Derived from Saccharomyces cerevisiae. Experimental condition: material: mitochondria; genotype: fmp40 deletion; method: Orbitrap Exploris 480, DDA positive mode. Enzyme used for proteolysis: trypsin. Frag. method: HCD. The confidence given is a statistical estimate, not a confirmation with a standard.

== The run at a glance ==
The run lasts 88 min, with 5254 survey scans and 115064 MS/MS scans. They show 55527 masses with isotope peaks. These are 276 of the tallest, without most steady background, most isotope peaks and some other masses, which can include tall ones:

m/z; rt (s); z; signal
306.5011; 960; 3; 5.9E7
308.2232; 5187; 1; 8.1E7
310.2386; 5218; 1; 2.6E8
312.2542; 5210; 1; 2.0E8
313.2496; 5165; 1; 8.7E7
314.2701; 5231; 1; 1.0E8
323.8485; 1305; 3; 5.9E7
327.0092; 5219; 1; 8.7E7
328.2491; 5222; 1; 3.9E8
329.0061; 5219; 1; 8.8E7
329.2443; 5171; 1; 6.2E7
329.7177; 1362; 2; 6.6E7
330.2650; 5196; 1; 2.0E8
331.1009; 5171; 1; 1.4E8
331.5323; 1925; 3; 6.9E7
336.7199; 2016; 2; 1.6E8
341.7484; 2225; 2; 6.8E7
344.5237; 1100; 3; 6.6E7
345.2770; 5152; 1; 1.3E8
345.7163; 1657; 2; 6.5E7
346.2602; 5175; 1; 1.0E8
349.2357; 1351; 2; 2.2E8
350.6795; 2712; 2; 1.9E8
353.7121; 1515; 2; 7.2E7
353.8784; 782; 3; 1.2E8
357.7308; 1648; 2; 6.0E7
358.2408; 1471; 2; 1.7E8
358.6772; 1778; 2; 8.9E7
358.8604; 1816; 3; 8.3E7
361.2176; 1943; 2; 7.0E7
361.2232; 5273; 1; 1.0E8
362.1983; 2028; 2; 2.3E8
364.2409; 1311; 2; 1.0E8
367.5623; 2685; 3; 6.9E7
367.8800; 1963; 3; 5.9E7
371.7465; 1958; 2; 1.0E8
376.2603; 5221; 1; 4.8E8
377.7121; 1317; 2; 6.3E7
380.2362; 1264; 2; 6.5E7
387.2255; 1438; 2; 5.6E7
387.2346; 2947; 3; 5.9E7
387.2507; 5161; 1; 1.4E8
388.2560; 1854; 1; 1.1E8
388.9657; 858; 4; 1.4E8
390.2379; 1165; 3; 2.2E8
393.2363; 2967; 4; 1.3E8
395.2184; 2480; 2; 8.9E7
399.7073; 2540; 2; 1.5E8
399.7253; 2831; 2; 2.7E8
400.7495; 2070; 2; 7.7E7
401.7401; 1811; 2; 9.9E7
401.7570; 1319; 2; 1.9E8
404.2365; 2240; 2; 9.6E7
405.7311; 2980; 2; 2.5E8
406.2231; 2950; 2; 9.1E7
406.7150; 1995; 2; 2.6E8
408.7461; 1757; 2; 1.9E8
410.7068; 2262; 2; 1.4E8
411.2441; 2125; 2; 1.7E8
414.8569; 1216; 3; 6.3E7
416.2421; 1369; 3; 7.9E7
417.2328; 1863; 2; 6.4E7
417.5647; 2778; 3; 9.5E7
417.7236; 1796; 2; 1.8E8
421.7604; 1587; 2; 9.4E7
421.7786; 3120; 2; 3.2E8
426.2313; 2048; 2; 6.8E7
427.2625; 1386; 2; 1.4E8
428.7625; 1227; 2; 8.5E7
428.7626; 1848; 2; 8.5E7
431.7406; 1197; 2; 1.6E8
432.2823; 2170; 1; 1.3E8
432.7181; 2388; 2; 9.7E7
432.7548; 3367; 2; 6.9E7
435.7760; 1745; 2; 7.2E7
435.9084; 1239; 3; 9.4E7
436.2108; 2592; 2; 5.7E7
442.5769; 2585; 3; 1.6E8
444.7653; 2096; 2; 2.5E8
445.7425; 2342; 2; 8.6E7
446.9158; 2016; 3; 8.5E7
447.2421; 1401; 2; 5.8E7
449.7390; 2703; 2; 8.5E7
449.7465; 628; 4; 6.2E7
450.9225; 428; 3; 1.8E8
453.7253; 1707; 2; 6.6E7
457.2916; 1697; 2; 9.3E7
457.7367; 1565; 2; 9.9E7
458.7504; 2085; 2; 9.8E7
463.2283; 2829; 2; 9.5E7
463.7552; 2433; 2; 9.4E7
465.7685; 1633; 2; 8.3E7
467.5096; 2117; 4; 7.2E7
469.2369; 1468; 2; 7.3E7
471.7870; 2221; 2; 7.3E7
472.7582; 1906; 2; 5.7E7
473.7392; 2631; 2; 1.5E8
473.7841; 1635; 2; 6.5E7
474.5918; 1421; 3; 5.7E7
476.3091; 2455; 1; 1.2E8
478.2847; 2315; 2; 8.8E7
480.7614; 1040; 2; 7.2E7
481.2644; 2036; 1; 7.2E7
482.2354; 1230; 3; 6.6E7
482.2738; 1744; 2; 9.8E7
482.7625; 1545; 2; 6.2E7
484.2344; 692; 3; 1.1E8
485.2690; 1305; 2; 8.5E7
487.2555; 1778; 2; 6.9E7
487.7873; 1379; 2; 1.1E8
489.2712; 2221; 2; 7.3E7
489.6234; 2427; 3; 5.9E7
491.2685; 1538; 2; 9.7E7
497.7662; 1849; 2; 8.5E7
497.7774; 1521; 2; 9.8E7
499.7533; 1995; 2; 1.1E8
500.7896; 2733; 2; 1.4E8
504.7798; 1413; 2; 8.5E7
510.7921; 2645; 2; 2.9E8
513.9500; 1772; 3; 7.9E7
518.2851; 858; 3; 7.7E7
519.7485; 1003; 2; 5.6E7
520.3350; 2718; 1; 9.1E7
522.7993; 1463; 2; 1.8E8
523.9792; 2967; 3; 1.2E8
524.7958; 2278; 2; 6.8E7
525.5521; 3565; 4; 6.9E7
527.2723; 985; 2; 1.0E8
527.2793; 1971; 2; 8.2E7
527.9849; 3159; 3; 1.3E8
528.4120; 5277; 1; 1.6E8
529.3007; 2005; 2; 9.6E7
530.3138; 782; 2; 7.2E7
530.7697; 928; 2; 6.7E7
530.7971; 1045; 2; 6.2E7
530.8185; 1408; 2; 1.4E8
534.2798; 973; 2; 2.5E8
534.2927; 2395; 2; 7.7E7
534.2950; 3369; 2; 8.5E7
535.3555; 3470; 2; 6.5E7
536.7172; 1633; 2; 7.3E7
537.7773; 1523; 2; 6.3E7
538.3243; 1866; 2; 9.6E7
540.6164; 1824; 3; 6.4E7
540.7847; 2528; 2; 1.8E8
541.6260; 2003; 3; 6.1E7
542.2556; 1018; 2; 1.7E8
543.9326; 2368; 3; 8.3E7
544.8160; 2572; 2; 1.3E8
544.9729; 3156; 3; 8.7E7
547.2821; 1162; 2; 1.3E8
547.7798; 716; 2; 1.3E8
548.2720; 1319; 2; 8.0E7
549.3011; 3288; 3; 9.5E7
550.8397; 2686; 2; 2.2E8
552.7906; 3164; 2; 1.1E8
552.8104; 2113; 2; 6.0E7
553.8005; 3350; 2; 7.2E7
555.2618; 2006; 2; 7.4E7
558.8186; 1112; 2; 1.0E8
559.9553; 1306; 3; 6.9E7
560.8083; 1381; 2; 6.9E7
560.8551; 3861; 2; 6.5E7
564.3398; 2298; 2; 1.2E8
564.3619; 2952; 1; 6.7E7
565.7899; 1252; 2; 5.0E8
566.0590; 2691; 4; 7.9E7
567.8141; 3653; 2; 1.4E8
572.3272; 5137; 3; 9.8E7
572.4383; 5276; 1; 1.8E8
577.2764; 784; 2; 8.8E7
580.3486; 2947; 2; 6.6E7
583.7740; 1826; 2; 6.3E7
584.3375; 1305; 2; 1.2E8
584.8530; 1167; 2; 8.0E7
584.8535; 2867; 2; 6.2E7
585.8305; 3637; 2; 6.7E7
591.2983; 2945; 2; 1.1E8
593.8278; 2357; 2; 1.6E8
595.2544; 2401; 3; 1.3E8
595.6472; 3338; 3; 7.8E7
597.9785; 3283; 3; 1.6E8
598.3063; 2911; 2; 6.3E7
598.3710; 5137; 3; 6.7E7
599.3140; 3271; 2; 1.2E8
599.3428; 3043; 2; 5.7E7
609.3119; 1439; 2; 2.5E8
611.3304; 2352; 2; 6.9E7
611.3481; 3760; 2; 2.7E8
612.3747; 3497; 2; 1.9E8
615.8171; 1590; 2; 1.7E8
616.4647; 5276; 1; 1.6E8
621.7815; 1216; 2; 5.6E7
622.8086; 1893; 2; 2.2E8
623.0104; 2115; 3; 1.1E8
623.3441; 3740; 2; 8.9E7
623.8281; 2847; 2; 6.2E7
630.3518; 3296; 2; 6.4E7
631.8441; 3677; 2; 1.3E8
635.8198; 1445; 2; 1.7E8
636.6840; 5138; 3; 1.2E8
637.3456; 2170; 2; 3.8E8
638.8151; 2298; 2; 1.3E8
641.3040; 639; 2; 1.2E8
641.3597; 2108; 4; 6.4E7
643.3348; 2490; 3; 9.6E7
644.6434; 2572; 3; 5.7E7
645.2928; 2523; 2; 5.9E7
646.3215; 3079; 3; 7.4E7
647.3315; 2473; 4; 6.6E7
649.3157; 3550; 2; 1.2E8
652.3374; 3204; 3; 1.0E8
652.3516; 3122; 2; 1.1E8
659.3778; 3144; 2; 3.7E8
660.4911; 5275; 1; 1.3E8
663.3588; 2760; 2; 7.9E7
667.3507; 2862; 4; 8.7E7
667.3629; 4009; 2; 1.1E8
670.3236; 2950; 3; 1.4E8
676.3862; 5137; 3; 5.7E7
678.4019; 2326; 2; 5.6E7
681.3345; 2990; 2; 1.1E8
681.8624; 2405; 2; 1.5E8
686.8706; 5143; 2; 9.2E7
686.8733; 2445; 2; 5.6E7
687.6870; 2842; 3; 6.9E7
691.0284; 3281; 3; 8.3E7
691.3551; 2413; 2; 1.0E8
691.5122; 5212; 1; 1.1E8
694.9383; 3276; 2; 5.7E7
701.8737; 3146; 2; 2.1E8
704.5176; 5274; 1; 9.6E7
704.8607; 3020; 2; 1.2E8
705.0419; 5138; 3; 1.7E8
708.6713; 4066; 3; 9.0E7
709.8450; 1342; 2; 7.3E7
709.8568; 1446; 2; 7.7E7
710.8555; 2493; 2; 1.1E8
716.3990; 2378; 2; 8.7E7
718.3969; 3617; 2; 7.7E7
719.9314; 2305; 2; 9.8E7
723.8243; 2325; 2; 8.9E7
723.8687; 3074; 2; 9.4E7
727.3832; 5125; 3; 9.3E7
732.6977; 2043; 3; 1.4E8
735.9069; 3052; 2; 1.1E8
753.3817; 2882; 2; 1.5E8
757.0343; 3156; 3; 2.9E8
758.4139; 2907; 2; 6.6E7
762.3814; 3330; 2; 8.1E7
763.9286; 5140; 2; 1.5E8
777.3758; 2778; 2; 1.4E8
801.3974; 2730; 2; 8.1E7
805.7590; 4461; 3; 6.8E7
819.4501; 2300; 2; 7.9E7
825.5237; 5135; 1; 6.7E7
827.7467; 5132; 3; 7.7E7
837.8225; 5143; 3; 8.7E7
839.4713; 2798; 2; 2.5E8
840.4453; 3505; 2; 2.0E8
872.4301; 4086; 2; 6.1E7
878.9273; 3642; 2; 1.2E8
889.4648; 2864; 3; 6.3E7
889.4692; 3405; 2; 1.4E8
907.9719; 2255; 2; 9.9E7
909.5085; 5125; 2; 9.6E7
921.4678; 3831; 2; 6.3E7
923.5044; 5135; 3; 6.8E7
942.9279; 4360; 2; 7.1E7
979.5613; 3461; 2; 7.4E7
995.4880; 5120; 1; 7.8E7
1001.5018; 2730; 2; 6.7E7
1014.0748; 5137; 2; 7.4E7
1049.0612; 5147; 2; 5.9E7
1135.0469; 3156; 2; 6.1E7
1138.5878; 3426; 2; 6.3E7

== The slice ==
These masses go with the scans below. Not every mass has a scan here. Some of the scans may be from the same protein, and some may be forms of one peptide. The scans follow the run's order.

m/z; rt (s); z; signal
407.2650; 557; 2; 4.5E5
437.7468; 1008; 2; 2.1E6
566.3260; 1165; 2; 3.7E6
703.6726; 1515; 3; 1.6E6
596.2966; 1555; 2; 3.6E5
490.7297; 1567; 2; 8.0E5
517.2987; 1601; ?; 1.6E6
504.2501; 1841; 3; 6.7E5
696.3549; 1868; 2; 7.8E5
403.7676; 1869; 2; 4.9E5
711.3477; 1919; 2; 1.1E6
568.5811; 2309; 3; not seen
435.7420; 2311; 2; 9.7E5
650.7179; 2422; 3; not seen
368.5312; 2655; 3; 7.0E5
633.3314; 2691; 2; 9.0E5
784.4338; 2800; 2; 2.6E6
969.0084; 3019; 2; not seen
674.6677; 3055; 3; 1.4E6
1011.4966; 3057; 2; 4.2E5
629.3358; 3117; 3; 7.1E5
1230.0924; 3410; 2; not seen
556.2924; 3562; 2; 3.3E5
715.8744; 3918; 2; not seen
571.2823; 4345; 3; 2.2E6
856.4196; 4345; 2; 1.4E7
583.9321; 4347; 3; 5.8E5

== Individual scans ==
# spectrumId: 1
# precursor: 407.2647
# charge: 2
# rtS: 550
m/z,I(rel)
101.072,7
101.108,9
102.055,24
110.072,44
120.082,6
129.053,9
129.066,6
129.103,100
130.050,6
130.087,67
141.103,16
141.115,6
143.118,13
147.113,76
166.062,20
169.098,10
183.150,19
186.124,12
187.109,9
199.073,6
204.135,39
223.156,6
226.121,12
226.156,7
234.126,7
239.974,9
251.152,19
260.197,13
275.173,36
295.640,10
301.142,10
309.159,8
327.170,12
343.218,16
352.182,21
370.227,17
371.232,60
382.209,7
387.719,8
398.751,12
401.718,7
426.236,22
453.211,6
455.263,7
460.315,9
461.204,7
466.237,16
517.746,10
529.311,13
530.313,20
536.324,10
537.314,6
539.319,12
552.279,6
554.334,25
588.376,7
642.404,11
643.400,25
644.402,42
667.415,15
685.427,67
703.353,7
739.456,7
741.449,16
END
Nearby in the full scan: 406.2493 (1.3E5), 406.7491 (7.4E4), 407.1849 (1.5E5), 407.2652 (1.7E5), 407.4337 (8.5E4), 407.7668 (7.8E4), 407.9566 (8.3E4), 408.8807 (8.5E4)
Likeliest peptide: PQTVIKK - very low / KPVVDKK - very low
The evidence is split between these peptides.
Peak identities (top candidate): immonium Q 101.072; immonium K 101.108; y(1)-H2O 129.103; y(1)-NH3 130.087; y(1) 147.113; b(2) 226.121; b(3)-H2O 309.159; b(3) 327.170; parent-NH3²⁺ 398.751; b(4) 426.236; b(5) 539.319; b(6) 667.415

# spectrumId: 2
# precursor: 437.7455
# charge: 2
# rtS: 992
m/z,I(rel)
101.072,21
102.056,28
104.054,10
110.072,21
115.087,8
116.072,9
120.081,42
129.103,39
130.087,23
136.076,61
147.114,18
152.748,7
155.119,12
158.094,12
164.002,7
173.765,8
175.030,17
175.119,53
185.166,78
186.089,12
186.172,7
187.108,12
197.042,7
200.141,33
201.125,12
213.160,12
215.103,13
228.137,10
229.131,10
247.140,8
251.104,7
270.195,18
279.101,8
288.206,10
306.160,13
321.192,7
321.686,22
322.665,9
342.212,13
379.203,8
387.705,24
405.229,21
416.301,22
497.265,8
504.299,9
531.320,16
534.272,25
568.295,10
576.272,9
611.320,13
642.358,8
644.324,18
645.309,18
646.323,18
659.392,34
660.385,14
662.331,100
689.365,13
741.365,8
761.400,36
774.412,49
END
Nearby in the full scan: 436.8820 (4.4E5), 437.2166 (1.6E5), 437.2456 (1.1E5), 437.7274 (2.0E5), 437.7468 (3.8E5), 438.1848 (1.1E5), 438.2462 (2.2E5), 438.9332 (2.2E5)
Likeliest peptide: IVQEVMR - very high
Protein: Putative COX1/OXI3 intron 1 protein (AI1, P03875)
Peak identities: immonium Q 101.072; immonium E 102.056; immonium M 104.054; y(1)-NH3 158.094; y(1) 175.119; a(2) 185.166; b(2) 213.160; y(2) 306.160; y(5)-H2O²⁺ 322.665; y(3) 405.229; y(4) 534.272; y(5)-H2O 644.324; y(5)-NH3 645.309; y(5) 662.331; y(6) 761.400

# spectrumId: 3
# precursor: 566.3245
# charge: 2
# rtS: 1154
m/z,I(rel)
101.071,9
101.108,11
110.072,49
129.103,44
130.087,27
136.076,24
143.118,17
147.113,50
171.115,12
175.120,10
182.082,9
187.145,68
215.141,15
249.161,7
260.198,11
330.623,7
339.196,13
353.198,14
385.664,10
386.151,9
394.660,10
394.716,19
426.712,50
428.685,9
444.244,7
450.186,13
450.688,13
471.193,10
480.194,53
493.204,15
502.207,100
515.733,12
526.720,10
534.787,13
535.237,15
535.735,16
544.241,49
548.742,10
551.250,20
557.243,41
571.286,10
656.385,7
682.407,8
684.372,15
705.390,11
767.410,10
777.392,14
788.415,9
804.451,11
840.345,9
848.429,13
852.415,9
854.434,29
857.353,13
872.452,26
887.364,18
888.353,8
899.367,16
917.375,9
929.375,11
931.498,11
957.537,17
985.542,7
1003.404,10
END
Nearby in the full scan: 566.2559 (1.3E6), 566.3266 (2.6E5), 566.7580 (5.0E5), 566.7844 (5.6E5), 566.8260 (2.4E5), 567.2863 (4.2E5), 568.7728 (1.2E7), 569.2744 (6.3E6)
Likeliest peptide: KAQISNETIK - low
Protein: U3 small nucleolar RNA-associated protein 22 (UTP22, P53254), if the peptide is right
Peak identities: immonium Q 101.071; a(1) 101.108; y(1)-H2O 129.103; y(1)-NH3 130.087; y(1) 147.113; y(2) 260.198; y(7) 804.451; b(8)-H2O 854.434; b(8) 872.452; a(9) 957.537; b(9) 985.542

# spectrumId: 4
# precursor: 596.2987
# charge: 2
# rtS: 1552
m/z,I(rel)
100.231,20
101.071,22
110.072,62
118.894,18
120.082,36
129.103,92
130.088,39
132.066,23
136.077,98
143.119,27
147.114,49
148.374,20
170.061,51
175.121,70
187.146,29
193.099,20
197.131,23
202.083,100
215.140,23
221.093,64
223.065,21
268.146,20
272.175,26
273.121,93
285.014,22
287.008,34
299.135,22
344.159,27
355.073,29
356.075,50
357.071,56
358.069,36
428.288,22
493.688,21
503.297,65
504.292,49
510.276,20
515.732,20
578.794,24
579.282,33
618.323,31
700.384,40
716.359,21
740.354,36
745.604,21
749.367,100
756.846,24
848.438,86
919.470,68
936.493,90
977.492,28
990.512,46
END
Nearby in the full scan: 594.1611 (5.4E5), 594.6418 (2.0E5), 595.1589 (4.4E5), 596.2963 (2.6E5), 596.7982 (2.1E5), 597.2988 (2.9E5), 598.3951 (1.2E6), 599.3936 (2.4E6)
Likeliest peptide: SNAAVMDLQSR - very high
Protein: Cytochrome c oxidase subunit 5A, mitochondrial (COX5A, P00424)
Peak identities: immonium Q 101.071; y(1) 175.121; b(2) 202.083; b(3) 273.121; b(4) 344.159; y(4) 503.297; y(5) 618.323; y(6) 749.367; y(7) 848.438; y(8) 919.470; y(9) 990.512

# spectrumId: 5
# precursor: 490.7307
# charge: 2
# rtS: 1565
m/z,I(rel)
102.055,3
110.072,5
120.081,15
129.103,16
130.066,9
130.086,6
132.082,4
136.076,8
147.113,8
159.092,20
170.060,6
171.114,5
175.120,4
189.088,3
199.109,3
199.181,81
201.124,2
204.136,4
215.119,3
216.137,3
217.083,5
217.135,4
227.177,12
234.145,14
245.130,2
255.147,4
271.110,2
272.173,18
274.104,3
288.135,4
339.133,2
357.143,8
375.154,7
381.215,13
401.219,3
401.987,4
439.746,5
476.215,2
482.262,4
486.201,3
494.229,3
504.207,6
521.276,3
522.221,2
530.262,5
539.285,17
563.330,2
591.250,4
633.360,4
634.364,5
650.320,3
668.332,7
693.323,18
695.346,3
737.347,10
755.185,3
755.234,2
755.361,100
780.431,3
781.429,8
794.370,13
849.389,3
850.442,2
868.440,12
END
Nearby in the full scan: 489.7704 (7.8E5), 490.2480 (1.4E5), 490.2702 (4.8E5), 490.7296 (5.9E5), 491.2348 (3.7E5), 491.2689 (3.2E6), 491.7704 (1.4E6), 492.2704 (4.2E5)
Likeliest peptide: WTYEEPR - very high
Protein: Putative COX1/OXI3 intron 1 protein (AI1, P03875)
Peak identities: immonium E 102.055; immonium Y 136.076; immonium W 159.092; y(1) 175.120; y(2)-NH3 255.147; y(2) 272.173; b(2) 288.135; y(3) 401.219; y(4) 530.262; y(5) 693.323; y(6) 794.370
Probable second peptide in the scan: LISEGTFSK, charge 2, m/z 491.27; its peaks: y(1) 147.113; b(2) 227.177; y(2) 234.145; y(3) 381.215; y(4) 482.262; y(5) 539.285; y(6) 668.332; y(7) 755.361; y(8) 868.440

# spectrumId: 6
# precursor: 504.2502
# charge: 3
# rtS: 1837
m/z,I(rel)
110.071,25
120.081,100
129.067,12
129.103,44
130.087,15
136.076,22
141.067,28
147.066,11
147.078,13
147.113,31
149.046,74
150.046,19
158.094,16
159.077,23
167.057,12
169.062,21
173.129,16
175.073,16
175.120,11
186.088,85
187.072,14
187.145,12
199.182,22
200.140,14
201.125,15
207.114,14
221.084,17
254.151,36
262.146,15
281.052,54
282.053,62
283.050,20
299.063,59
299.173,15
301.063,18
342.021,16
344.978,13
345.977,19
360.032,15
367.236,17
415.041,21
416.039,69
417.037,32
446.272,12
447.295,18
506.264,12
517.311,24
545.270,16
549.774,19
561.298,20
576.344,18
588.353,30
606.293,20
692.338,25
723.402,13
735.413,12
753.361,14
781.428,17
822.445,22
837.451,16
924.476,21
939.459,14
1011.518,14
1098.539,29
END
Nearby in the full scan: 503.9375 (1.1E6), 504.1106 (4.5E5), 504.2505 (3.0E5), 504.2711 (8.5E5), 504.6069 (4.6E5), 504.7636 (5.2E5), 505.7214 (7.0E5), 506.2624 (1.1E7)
Likeliest peptide: TGLYHSVFSQESR - very high
Protein: Amino-acid acetyltransferase, mitochondrial (ARG2, P40360)
Peak identities: immonium H 110.071; immonium F 120.081; immonium Y 136.076; b(2)-H2O 141.067; y(1)-NH3 158.094; b(2) 159.077; y(1) 175.120; b(3)-H2O 254.151; y(2) 262.146; y(5) 606.293; y(6) 753.361; y(8) 939.459

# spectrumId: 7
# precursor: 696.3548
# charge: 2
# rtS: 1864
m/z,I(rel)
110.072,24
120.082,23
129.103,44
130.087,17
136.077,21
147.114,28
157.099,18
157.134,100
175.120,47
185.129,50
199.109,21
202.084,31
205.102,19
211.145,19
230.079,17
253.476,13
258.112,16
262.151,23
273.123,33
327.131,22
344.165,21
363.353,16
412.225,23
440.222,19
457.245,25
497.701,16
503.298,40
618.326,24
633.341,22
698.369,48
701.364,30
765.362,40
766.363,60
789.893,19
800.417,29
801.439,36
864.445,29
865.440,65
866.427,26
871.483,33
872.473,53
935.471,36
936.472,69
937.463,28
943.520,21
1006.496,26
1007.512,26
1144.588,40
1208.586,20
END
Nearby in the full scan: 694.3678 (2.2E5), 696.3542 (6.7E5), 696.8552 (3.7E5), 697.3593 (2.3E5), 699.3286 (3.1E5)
Compared with scan 4, the neutral mass is about 200.11 Da heavier. Recurring here: that scan's y(1), y(4) and y(5).
Likeliest peptide: ALSNAAVM(+15.99)DLQSR - very high
Protein: Cytochrome c oxidase subunit 5A, mitochondrial (COX5A, P00424)
Peak identities: a(2) 157.134; y(1) 175.120; b(2) 185.129; y(2) 262.151; int SNA 273.123; b(5)-NH3 440.222; b(5) 457.245; y(4) 503.298; y(5) 618.326; y(6)-CH4SO 701.364; y(6) 765.362; y(8) 935.471; y(9) 1006.496

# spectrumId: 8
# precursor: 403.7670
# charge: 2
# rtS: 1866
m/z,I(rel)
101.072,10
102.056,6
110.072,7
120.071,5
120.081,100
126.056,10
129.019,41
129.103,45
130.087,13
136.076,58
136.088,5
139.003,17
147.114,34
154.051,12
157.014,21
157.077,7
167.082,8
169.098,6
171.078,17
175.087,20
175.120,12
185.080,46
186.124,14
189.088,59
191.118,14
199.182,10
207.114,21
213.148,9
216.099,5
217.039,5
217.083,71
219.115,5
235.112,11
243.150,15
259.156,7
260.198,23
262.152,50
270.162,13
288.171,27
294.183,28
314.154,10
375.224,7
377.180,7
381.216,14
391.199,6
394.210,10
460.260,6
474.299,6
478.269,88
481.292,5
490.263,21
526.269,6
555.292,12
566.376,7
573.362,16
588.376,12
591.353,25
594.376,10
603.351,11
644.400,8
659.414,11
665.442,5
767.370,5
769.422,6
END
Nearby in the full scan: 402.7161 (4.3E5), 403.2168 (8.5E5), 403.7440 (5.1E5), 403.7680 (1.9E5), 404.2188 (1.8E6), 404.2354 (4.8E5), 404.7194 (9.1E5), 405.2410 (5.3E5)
Likeliest peptide: no reliable match

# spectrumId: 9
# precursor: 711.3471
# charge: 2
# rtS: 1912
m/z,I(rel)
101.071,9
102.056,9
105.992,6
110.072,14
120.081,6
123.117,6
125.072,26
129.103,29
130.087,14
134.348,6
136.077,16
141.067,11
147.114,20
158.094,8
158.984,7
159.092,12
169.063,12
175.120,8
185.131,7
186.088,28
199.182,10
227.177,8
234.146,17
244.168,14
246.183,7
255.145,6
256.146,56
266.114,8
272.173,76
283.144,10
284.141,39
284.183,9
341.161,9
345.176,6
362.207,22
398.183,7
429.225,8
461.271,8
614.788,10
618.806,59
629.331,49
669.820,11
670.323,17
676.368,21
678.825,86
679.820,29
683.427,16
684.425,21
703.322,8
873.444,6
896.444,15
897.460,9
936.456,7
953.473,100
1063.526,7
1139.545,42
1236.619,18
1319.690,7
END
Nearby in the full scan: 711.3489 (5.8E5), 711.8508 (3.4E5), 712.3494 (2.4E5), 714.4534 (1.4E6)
Likeliest peptide: ANPWGGYSQVQSK - very high
Protein: Cytochrome c oxidase subunit 5A, mitochondrial (COX5A, P00424) (or a close relative)
Peak identities: immonium Q 101.071; y(1)-H2O 129.103; y(1)-NH3 130.087; immonium Y 136.077; y(1) 147.114; a(2) 158.094; immonium W 159.092; b(2)-NH3 169.063; b(2) 186.088; y(2) 234.146; a(3) 255.145; int PW-CO 256.146; b(3)-NH3 266.114; b(3) 283.144; int PW 284.141; int PWG 341.161; y(3)-NH3 345.176; y(3) 362.207; int NPW 398.183; y(4) 461.271; y(11)²⁺ 618.806; y(6) 676.368; y(8) 896.444; y(9)-NH3 936.456; y(9) 953.473; y(10) 1139.545; y(11) 1236.619

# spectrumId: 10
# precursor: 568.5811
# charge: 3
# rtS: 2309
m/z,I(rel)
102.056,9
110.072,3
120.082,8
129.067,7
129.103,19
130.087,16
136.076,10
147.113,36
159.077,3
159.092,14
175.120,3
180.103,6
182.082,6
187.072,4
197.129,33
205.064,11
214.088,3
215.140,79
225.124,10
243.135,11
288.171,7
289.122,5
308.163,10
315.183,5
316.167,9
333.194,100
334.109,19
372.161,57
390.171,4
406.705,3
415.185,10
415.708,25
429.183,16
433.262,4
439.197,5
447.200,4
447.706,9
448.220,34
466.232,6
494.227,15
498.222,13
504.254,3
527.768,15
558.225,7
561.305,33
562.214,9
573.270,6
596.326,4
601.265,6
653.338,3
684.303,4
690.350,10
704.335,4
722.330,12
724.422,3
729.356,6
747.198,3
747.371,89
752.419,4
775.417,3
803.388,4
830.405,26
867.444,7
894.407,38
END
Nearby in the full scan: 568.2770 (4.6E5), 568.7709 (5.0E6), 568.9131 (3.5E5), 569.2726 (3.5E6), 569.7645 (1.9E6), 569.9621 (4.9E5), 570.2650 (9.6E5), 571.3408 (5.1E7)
Likeliest peptide: IENHGMFM(+15.99)YMSEAK - low / IENHGMFMYM(+15.99)SEAK - very low / IENHGM(+15.99)FMYMSEAK - very low
The site of the modification is ambiguous.
Protein: Putative COX1/OXI3 intron 1 protein (AI1, P03875)
Peak identities (top candidate): immonium E 102.056; immonium H 110.072; immonium F 120.082; y(1)-H2O 129.103; y(1)-NH3 130.087; immonium Y 136.076; y(1) 147.113; a(2) 215.140; b(2)-H2O 225.124; b(2) 243.135; b(7)²⁺ 415.185; y(7)-H2O²⁺ 429.183; b(4) 494.227

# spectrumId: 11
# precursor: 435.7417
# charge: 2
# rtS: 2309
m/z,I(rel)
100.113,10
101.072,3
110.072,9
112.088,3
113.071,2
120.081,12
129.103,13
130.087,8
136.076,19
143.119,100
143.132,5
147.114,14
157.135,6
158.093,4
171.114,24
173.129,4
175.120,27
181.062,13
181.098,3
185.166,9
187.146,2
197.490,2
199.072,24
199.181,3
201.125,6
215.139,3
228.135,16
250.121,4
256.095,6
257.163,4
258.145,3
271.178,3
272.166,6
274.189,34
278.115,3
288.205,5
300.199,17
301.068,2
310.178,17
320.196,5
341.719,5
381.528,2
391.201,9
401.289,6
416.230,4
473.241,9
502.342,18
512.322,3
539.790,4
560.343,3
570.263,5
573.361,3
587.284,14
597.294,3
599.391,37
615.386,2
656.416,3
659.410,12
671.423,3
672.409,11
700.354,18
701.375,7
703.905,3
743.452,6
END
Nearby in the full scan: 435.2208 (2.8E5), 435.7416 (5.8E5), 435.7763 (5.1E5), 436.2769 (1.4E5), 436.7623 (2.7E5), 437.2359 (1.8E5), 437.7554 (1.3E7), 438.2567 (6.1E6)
Likeliest peptide: GILNYYK - very high
Protein: Putative COX1/OXI3 intron 1 protein (AI1, P03875)
Peak identities: y(1)-H2O 129.103; y(1)-NH3 130.087; immonium Y 136.076; a(2) 143.119; y(1) 147.114; b(2) 171.114; y(2) 310.178; int LNY 391.201; y(3) 473.241; y(4)-NH3 570.263; y(4) 587.284

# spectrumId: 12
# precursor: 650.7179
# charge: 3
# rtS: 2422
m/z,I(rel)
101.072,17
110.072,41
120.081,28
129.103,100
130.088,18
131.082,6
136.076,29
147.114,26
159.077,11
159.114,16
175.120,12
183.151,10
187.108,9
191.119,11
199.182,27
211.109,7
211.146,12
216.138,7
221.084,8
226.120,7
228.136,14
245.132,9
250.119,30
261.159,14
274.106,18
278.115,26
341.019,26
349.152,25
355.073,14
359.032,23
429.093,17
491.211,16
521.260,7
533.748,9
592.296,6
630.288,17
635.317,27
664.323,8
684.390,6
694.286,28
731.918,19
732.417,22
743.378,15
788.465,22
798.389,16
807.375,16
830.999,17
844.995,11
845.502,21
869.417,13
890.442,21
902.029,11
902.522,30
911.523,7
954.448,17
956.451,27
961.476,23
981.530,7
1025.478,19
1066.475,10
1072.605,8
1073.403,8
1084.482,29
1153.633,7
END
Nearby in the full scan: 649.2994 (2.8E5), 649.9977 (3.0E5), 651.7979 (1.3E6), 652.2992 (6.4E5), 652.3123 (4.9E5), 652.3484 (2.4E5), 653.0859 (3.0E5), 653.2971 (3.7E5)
Likeliest peptide: NTTRPIINAPIRDIINK selected as M+1 - moderate
Protein: Putative COX1/OXI3 intron 1 protein (AI1, P03875), if the peptide is right
Peak identities: y(1)-H2O 129.103; y(1)-NH3 130.088; y(2)²⁺ 131.082; y(1) 147.114; y(2) 261.159; b(13)²⁺ 731.918; b(13)²⁺ isotope 732.417; b(14)²⁺ 788.465; b(15)²⁺ 844.995; b(15)²⁺ isotope 845.502; b(16)²⁺ 902.029; b(16)²⁺ isotope 902.522

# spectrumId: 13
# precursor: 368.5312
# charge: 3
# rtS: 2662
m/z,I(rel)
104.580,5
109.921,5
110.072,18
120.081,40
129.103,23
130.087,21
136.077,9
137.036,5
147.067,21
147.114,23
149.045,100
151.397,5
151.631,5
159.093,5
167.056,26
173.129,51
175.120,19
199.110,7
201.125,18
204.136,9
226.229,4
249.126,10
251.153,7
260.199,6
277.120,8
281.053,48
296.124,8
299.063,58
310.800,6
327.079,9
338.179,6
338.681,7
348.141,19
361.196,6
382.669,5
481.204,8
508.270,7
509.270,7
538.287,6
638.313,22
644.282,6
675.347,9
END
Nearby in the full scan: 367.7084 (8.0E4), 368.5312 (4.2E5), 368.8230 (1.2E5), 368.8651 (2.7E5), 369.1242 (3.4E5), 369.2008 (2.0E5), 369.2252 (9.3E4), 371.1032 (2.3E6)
Likeliest peptide: SLDLHDYIK - very high
Protein: Amino-acid acetyltransferase, mitochondrial (ARG2, P40360)
Peak identities: immonium H 110.072; y(1)-H2O 129.103; y(1)-NH3 130.087; immonium Y 136.077; y(1) 147.114; a(2) 173.129; b(2) 201.125; y(2) 260.199; y(5)²⁺ 338.179; int DLHD 481.204; y(4) 538.287; y(5) 675.347

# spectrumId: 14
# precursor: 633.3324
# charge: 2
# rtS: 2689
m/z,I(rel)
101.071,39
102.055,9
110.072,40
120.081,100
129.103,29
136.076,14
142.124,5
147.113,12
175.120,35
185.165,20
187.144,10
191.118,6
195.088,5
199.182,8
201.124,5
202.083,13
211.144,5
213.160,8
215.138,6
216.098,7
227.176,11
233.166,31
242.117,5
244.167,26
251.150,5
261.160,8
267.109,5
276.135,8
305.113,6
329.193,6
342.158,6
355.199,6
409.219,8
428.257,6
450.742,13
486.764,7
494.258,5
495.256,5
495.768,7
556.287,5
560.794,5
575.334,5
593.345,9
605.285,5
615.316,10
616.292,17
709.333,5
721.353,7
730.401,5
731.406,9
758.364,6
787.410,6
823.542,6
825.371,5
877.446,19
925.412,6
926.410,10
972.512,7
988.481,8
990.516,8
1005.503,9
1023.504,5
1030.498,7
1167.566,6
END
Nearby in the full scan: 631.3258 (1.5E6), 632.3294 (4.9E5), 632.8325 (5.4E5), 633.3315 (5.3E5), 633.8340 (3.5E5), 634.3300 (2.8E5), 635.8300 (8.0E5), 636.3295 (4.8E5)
Likeliest peptide: FLQGVNSFEPK - very high
Protein: A-factor-processing enzyme (STE23, Q06010)
Peak identities: immonium Q 101.071; immonium E 102.055; immonium F 120.081; y(1)-H2O 129.103; y(1) 147.113; a(2) 233.166; y(2) 244.167; b(2) 261.160; y(3)-H2O 355.199; y(6) 721.353; y(8) 877.446; y(9)-NH3 988.481; y(9) 1005.503

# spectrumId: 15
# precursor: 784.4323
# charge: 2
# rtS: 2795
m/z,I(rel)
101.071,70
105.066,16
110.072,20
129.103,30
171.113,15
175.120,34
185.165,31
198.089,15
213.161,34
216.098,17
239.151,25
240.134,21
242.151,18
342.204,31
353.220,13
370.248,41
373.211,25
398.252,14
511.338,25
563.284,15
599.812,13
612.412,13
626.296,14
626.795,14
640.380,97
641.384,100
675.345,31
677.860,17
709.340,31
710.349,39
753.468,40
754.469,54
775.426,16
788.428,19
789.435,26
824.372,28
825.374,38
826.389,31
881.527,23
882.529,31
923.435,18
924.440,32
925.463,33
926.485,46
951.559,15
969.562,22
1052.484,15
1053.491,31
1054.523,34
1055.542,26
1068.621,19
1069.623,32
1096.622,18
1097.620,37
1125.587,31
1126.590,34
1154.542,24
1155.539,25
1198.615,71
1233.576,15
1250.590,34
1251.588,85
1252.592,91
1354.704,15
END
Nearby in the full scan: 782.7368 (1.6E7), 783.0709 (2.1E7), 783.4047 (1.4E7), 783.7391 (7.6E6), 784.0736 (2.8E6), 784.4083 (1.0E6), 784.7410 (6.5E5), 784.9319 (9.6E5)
Likeliest peptide: QKLPWAQLTEPEK - low
Protein: Cytochrome c oxidase subunit 5A, mitochondrial (COX5A, P00424), if the peptide is right
Peak identities: a(1) 101.071; y(1)-H2O 129.103; b(2)-H2O 239.151; b(2)-NH3 240.134; b(3)-NH3 353.220; b(3) 370.248; y(3) 373.211; y(10)²⁺ 599.812; parent-H2O²⁺ 775.426; y(10) 1198.615

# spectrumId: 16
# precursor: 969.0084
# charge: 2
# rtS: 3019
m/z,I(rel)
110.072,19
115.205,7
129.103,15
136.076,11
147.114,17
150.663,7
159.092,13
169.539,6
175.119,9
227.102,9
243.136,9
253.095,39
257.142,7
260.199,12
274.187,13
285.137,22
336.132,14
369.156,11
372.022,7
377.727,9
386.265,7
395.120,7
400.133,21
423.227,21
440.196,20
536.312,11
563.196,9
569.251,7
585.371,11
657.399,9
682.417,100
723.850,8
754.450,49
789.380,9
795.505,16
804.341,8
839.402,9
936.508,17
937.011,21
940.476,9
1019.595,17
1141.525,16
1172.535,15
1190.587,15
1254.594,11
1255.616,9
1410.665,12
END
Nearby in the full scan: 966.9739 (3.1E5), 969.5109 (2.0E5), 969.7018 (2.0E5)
Likeliest peptide: unidentified

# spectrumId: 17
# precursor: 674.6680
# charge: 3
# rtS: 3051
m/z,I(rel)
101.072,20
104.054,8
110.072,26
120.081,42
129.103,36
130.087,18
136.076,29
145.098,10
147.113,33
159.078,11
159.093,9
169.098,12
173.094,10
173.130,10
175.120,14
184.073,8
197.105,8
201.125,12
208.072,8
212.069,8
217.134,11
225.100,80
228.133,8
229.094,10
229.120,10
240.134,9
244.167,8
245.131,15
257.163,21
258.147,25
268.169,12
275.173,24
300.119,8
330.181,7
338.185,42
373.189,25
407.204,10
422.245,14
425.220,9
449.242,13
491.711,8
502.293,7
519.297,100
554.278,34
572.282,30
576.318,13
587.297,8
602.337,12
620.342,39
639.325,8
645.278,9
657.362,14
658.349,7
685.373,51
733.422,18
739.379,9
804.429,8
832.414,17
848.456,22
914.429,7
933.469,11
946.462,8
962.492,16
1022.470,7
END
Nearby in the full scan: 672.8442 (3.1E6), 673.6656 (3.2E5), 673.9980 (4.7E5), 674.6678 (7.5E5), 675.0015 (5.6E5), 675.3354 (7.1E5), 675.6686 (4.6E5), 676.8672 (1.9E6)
Likeliest peptide: SHLSFLM(+15.99)NNNDITPFQK - very high
Protein: Altered inheritance of mitochondria protein 34, mitochondrial (AIM34, Q03673)
Peak identities: immonium Q 101.072; immonium M 104.054; immonium H 110.072; immonium F 120.081; y(1)-H2O 129.103; y(1)-NH3 130.087; y(1) 147.113; int LS-CO 173.130; a(2) 197.105; int LS 201.125; int PF-CO 217.134; b(2) 225.100; int NN 229.094; int DI 229.120; int PF 245.131; y(2)-H2O 257.163; y(2)-NH3 258.147; y(2) 275.173; b(3) 338.185; int PFQ 373.189; b(4)-H2O 407.204; y(3) 422.245; b(4) 425.220; y(4) 519.297; b(5)-H2O 554.278; b(5) 572.282; y(5)-H2O 602.337; y(5) 620.342; b(11)²⁺ 645.278; b(6) 685.373; y(6) 733.422; b(7) 832.414; y(7) 848.456; b(8) 946.462; y(8) 962.492

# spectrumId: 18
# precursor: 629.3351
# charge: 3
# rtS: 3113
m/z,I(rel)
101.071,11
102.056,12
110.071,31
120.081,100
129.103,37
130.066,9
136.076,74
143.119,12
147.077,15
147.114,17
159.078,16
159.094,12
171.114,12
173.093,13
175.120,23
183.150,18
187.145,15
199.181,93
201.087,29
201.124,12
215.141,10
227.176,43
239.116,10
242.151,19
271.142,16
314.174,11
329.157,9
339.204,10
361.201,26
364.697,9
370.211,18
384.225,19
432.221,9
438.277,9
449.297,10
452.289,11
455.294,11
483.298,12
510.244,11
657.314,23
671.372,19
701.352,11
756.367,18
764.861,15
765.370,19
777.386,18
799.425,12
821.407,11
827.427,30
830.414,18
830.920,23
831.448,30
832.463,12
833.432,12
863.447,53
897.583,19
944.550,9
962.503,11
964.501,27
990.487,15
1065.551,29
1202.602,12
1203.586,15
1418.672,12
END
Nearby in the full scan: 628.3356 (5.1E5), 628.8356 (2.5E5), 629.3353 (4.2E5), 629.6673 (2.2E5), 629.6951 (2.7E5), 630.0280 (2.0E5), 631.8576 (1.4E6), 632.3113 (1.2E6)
Likeliest peptide: ILIQSEHTTPYLEWR - very high
Protein: A-factor-processing enzyme (STE23, Q06010)
Peak identities: immonium Q 101.071; immonium E 102.056; immonium H 110.071; immonium Y 136.076; immonium W 159.094; y(1) 175.120; a(2) 199.181; b(2) 227.176; y(2) 361.201; y(6)²⁺ 432.221; y(10)-H2O²⁺ 657.314; y(12)-H2O²⁺ 764.861; y(12)-NH3²⁺ 765.370; y(13)-H2O²⁺ 821.407; y(13)²⁺ 830.414; y(13)²⁺ isotope 830.920; y(6) 863.447; y(7) 964.501; y(8) 1065.551; y(9) 1202.602; y(11) 1418.672

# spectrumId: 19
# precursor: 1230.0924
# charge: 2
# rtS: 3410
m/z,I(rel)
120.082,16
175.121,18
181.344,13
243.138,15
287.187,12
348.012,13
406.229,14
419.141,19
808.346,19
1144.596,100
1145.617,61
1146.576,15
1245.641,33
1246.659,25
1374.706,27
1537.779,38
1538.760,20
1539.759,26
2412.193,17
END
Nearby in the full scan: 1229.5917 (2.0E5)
Likeliest peptide: EIFTSDDIYETPNTNSTLIER selected as M+1 - high
Protein: rRNA methyltransferase 2, mitochondrial (MRM2, P53123)
Peak identities: immonium F 120.082; y(1) 175.121; b(2) 243.138; b(7) 808.346; y(10) 1144.596; y(11) 1245.641; y(12) 1374.706; y(13) 1537.779

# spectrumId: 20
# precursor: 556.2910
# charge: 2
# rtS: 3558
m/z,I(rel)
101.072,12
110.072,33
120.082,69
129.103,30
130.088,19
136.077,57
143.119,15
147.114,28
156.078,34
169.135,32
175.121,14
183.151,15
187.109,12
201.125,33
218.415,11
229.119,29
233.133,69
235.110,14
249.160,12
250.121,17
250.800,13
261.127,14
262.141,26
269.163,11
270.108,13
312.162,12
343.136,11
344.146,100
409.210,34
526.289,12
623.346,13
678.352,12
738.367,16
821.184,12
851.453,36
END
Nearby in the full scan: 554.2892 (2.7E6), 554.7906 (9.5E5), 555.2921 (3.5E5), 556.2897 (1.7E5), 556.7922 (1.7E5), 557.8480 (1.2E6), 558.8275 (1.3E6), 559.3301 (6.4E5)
Likeliest peptide: M(+15.99)ILDTIFDK - very high
Protein: Putative COX1/OXI3 intron 1 protein (AI1, P03875)
Peak identities: immonium F 120.082; y(1)-H2O 129.103; y(1)-NH3 130.088; y(1) 147.114; a(2) 233.133; b(2) 261.127; y(2) 262.141; y(3) 409.210; b(5)-CH4SO 526.289; y(5) 623.346; y(6) 738.367; y(7) 851.453

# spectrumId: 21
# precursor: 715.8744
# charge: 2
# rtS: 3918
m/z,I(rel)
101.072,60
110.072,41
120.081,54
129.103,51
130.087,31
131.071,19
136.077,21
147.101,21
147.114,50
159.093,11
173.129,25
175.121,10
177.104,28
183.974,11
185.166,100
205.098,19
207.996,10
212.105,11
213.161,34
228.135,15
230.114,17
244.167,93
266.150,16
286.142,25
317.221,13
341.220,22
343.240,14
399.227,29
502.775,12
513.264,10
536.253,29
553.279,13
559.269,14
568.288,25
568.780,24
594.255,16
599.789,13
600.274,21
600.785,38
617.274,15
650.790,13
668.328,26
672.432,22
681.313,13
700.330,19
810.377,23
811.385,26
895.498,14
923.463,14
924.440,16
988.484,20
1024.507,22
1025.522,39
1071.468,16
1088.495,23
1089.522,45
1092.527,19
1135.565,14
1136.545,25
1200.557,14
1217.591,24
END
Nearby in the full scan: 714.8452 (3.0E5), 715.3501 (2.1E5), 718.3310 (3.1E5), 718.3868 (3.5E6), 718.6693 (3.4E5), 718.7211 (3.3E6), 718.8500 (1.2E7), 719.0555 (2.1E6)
Likeliest peptide: not identified

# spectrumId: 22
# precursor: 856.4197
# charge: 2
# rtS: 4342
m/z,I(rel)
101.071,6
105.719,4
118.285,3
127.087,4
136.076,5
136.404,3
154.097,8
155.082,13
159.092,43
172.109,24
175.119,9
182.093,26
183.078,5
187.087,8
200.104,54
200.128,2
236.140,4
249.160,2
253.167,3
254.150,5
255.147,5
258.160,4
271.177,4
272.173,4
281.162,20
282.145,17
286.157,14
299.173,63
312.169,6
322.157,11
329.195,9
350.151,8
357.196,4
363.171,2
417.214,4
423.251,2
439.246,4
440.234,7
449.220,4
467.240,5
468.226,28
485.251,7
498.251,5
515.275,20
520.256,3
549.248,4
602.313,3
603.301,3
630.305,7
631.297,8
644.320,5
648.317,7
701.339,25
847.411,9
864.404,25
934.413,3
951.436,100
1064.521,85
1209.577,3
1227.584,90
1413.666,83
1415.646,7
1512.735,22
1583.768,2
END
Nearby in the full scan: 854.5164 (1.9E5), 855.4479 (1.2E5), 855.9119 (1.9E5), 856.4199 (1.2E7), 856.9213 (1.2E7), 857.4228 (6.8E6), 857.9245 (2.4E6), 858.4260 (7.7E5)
Likeliest peptide: QAVWYISYGEWGPR - very high
Protein: Cytochrome c oxidase subunit 5A, mitochondrial (COX5A, P00424)
Peak identities: a(1) 101.071; int GP-CO 127.087; immonium Y 136.076; int GP 155.082; immonium W 159.092; a(2) 172.109; y(1) 175.119; b(2)-H2O 182.093; b(2)-NH3 183.078; b(2) 200.104; y(2)-NH3 255.147; int VW-CO 258.160; a(3) 271.177; y(2) 272.173; b(3)-H2O 281.162; b(3)-NH3 282.145; int VW 286.157; b(3) 299.173; y(3)-NH3 312.169; int WY-CO 322.157; y(3) 329.195; int WY 350.151; int AVW 357.196; int VWY 449.220; b(4)-H2O 467.240; b(4)-NH3 468.226; b(4) 485.251; y(4)-NH3 498.251; y(4) 515.275; int AVWY 520.256; b(5)-H2O 630.305; y(5) 644.320; b(5) 648.317; y(6) 701.339; parent-H2O²⁺ 847.411; y(7) 864.404; y(8)-NH3 934.413; y(8) 951.436; y(9) 1064.521; y(10)-H2O 1209.577; y(10) 1227.584; y(11) 1413.666; y(12) 1512.735; y(13) 1583.768

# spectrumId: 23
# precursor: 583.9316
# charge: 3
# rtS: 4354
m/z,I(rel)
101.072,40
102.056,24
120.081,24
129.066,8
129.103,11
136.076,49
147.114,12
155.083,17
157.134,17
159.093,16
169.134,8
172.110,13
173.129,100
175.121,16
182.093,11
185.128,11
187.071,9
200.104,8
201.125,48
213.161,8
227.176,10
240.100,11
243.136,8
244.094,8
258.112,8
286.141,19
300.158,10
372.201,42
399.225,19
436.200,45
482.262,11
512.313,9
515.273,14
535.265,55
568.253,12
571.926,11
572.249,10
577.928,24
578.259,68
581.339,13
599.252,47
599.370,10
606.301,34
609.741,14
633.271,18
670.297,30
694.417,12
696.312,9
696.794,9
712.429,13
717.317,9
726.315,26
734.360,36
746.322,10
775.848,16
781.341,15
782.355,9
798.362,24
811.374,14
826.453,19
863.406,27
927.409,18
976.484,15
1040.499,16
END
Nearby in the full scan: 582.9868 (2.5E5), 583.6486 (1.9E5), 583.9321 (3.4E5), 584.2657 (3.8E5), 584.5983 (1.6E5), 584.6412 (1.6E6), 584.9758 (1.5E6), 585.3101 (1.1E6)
Likeliest peptide: QAVWYISYGEWGPR + a calcium ion in place of two protons (+37.947 Da) (site open) - very low
Protein: Cytochrome c oxidase subunit 5A, mitochondrial (COX5A, P00424), if the peptide is right
Peak identities: a(1) 101.072; immonium Y 136.076; immonium W 159.093; a(2) 172.110; y(1) 175.121; b(2)-H2O 182.093; b(2) 200.104; y(4) 515.273; parent-H2O³⁺ 577.928; parent-NH3³⁺ 578.259; y(10)²⁺ 633.271; y(11)-H2O²⁺ 717.317; y(11)²⁺ 726.315; y(12)²⁺ 775.848; y(13)²⁺ 811.374

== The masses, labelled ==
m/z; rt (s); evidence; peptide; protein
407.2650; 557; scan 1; PQTVIKK (only a guess); -
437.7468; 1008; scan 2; IVQEVMR; AI1
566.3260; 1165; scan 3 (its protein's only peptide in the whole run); KAQISNETIK (only a guess); UTP22, if the peptide is right (rests on one peptide)
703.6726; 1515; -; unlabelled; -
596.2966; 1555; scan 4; SNAAVMDLQSR; COX5A
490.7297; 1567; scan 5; WTYEEPR; AI1
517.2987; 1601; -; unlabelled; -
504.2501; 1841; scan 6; TGLYHSVFSQESR; ARG2
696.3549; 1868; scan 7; ALSNAAVM(+15.99)DLQSR; COX5A
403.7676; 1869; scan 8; unlabelled; -
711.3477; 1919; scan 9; ANPWGGYSQVQSK; COX5A (or a close relative)
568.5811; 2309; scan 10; IENHGMFM(+15.99)YMSEAK (site uncertain); AI1
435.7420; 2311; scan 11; GILNYYK; AI1
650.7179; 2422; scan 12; NTTRPIINAPIRDIINK selected as M+1 (uncertain); AI1, if the peptide is right
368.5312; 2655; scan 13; SLDLHDYIK; ARG2
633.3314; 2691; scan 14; FLQGVNSFEPK; STE23
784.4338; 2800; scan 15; QKLPWAQLTEPEK (uncertain); COX5A, if the peptide is right
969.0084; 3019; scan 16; unlabelled; -
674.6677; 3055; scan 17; SHLSFLM(+15.99)NNNDITPFQK; AIM34
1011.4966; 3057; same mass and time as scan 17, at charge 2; SHLSFLM(+15.99)NNNDITPFQK; AIM34
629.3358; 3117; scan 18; ILIQSEHTTPYLEWR; STE23
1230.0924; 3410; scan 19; EIFTSDDIYETPNTNSTLIER selected as M+1; MRM2
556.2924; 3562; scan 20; M(+15.99)ILDTIFDK; AI1
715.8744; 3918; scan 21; unlabelled; -
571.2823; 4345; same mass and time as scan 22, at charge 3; QAVWYISYGEWGPR; COX5A
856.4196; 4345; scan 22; QAVWYISYGEWGPR; COX5A
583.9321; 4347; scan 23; QAVWYISYGEWGPR plus a calcium ion in place of two protons (+37.947 Da), site not determined (only a guess); COX5A, if the peptide is right

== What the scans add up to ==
- Scans 2, 5, 10, 11 and 20: 5 peptides of Putative COX1/OXI3 intron 1 protein (AI1, P03875). These scans cover residues 334-349, 641-647, 659-665 and 732-745 of its 834 residues. Scan 12 may belong here too.
- Scans 4, 7, 9 and 22: 4 peptides of Cytochrome c oxidase subunit 5A, mitochondrial (COX5A, P00424). These scans cover residues 25-37, 70-83 and 141-153 of its 153 residues. 1 of the peptides could also come from a close relative. Scans 15 and 23 may belong here too.
- Scans 6 and 13: 2 peptides of Amino-acid acetyltransferase, mitochondrial (ARG2, P40360). These scans cover residues 126-138 and 419-427 of its 574 residues.
- Scans 14 and 18: 2 peptides of A-factor-processing enzyme (STE23, Q06010). These scans cover residues 655-665 and 857-871 of its 1027 residues.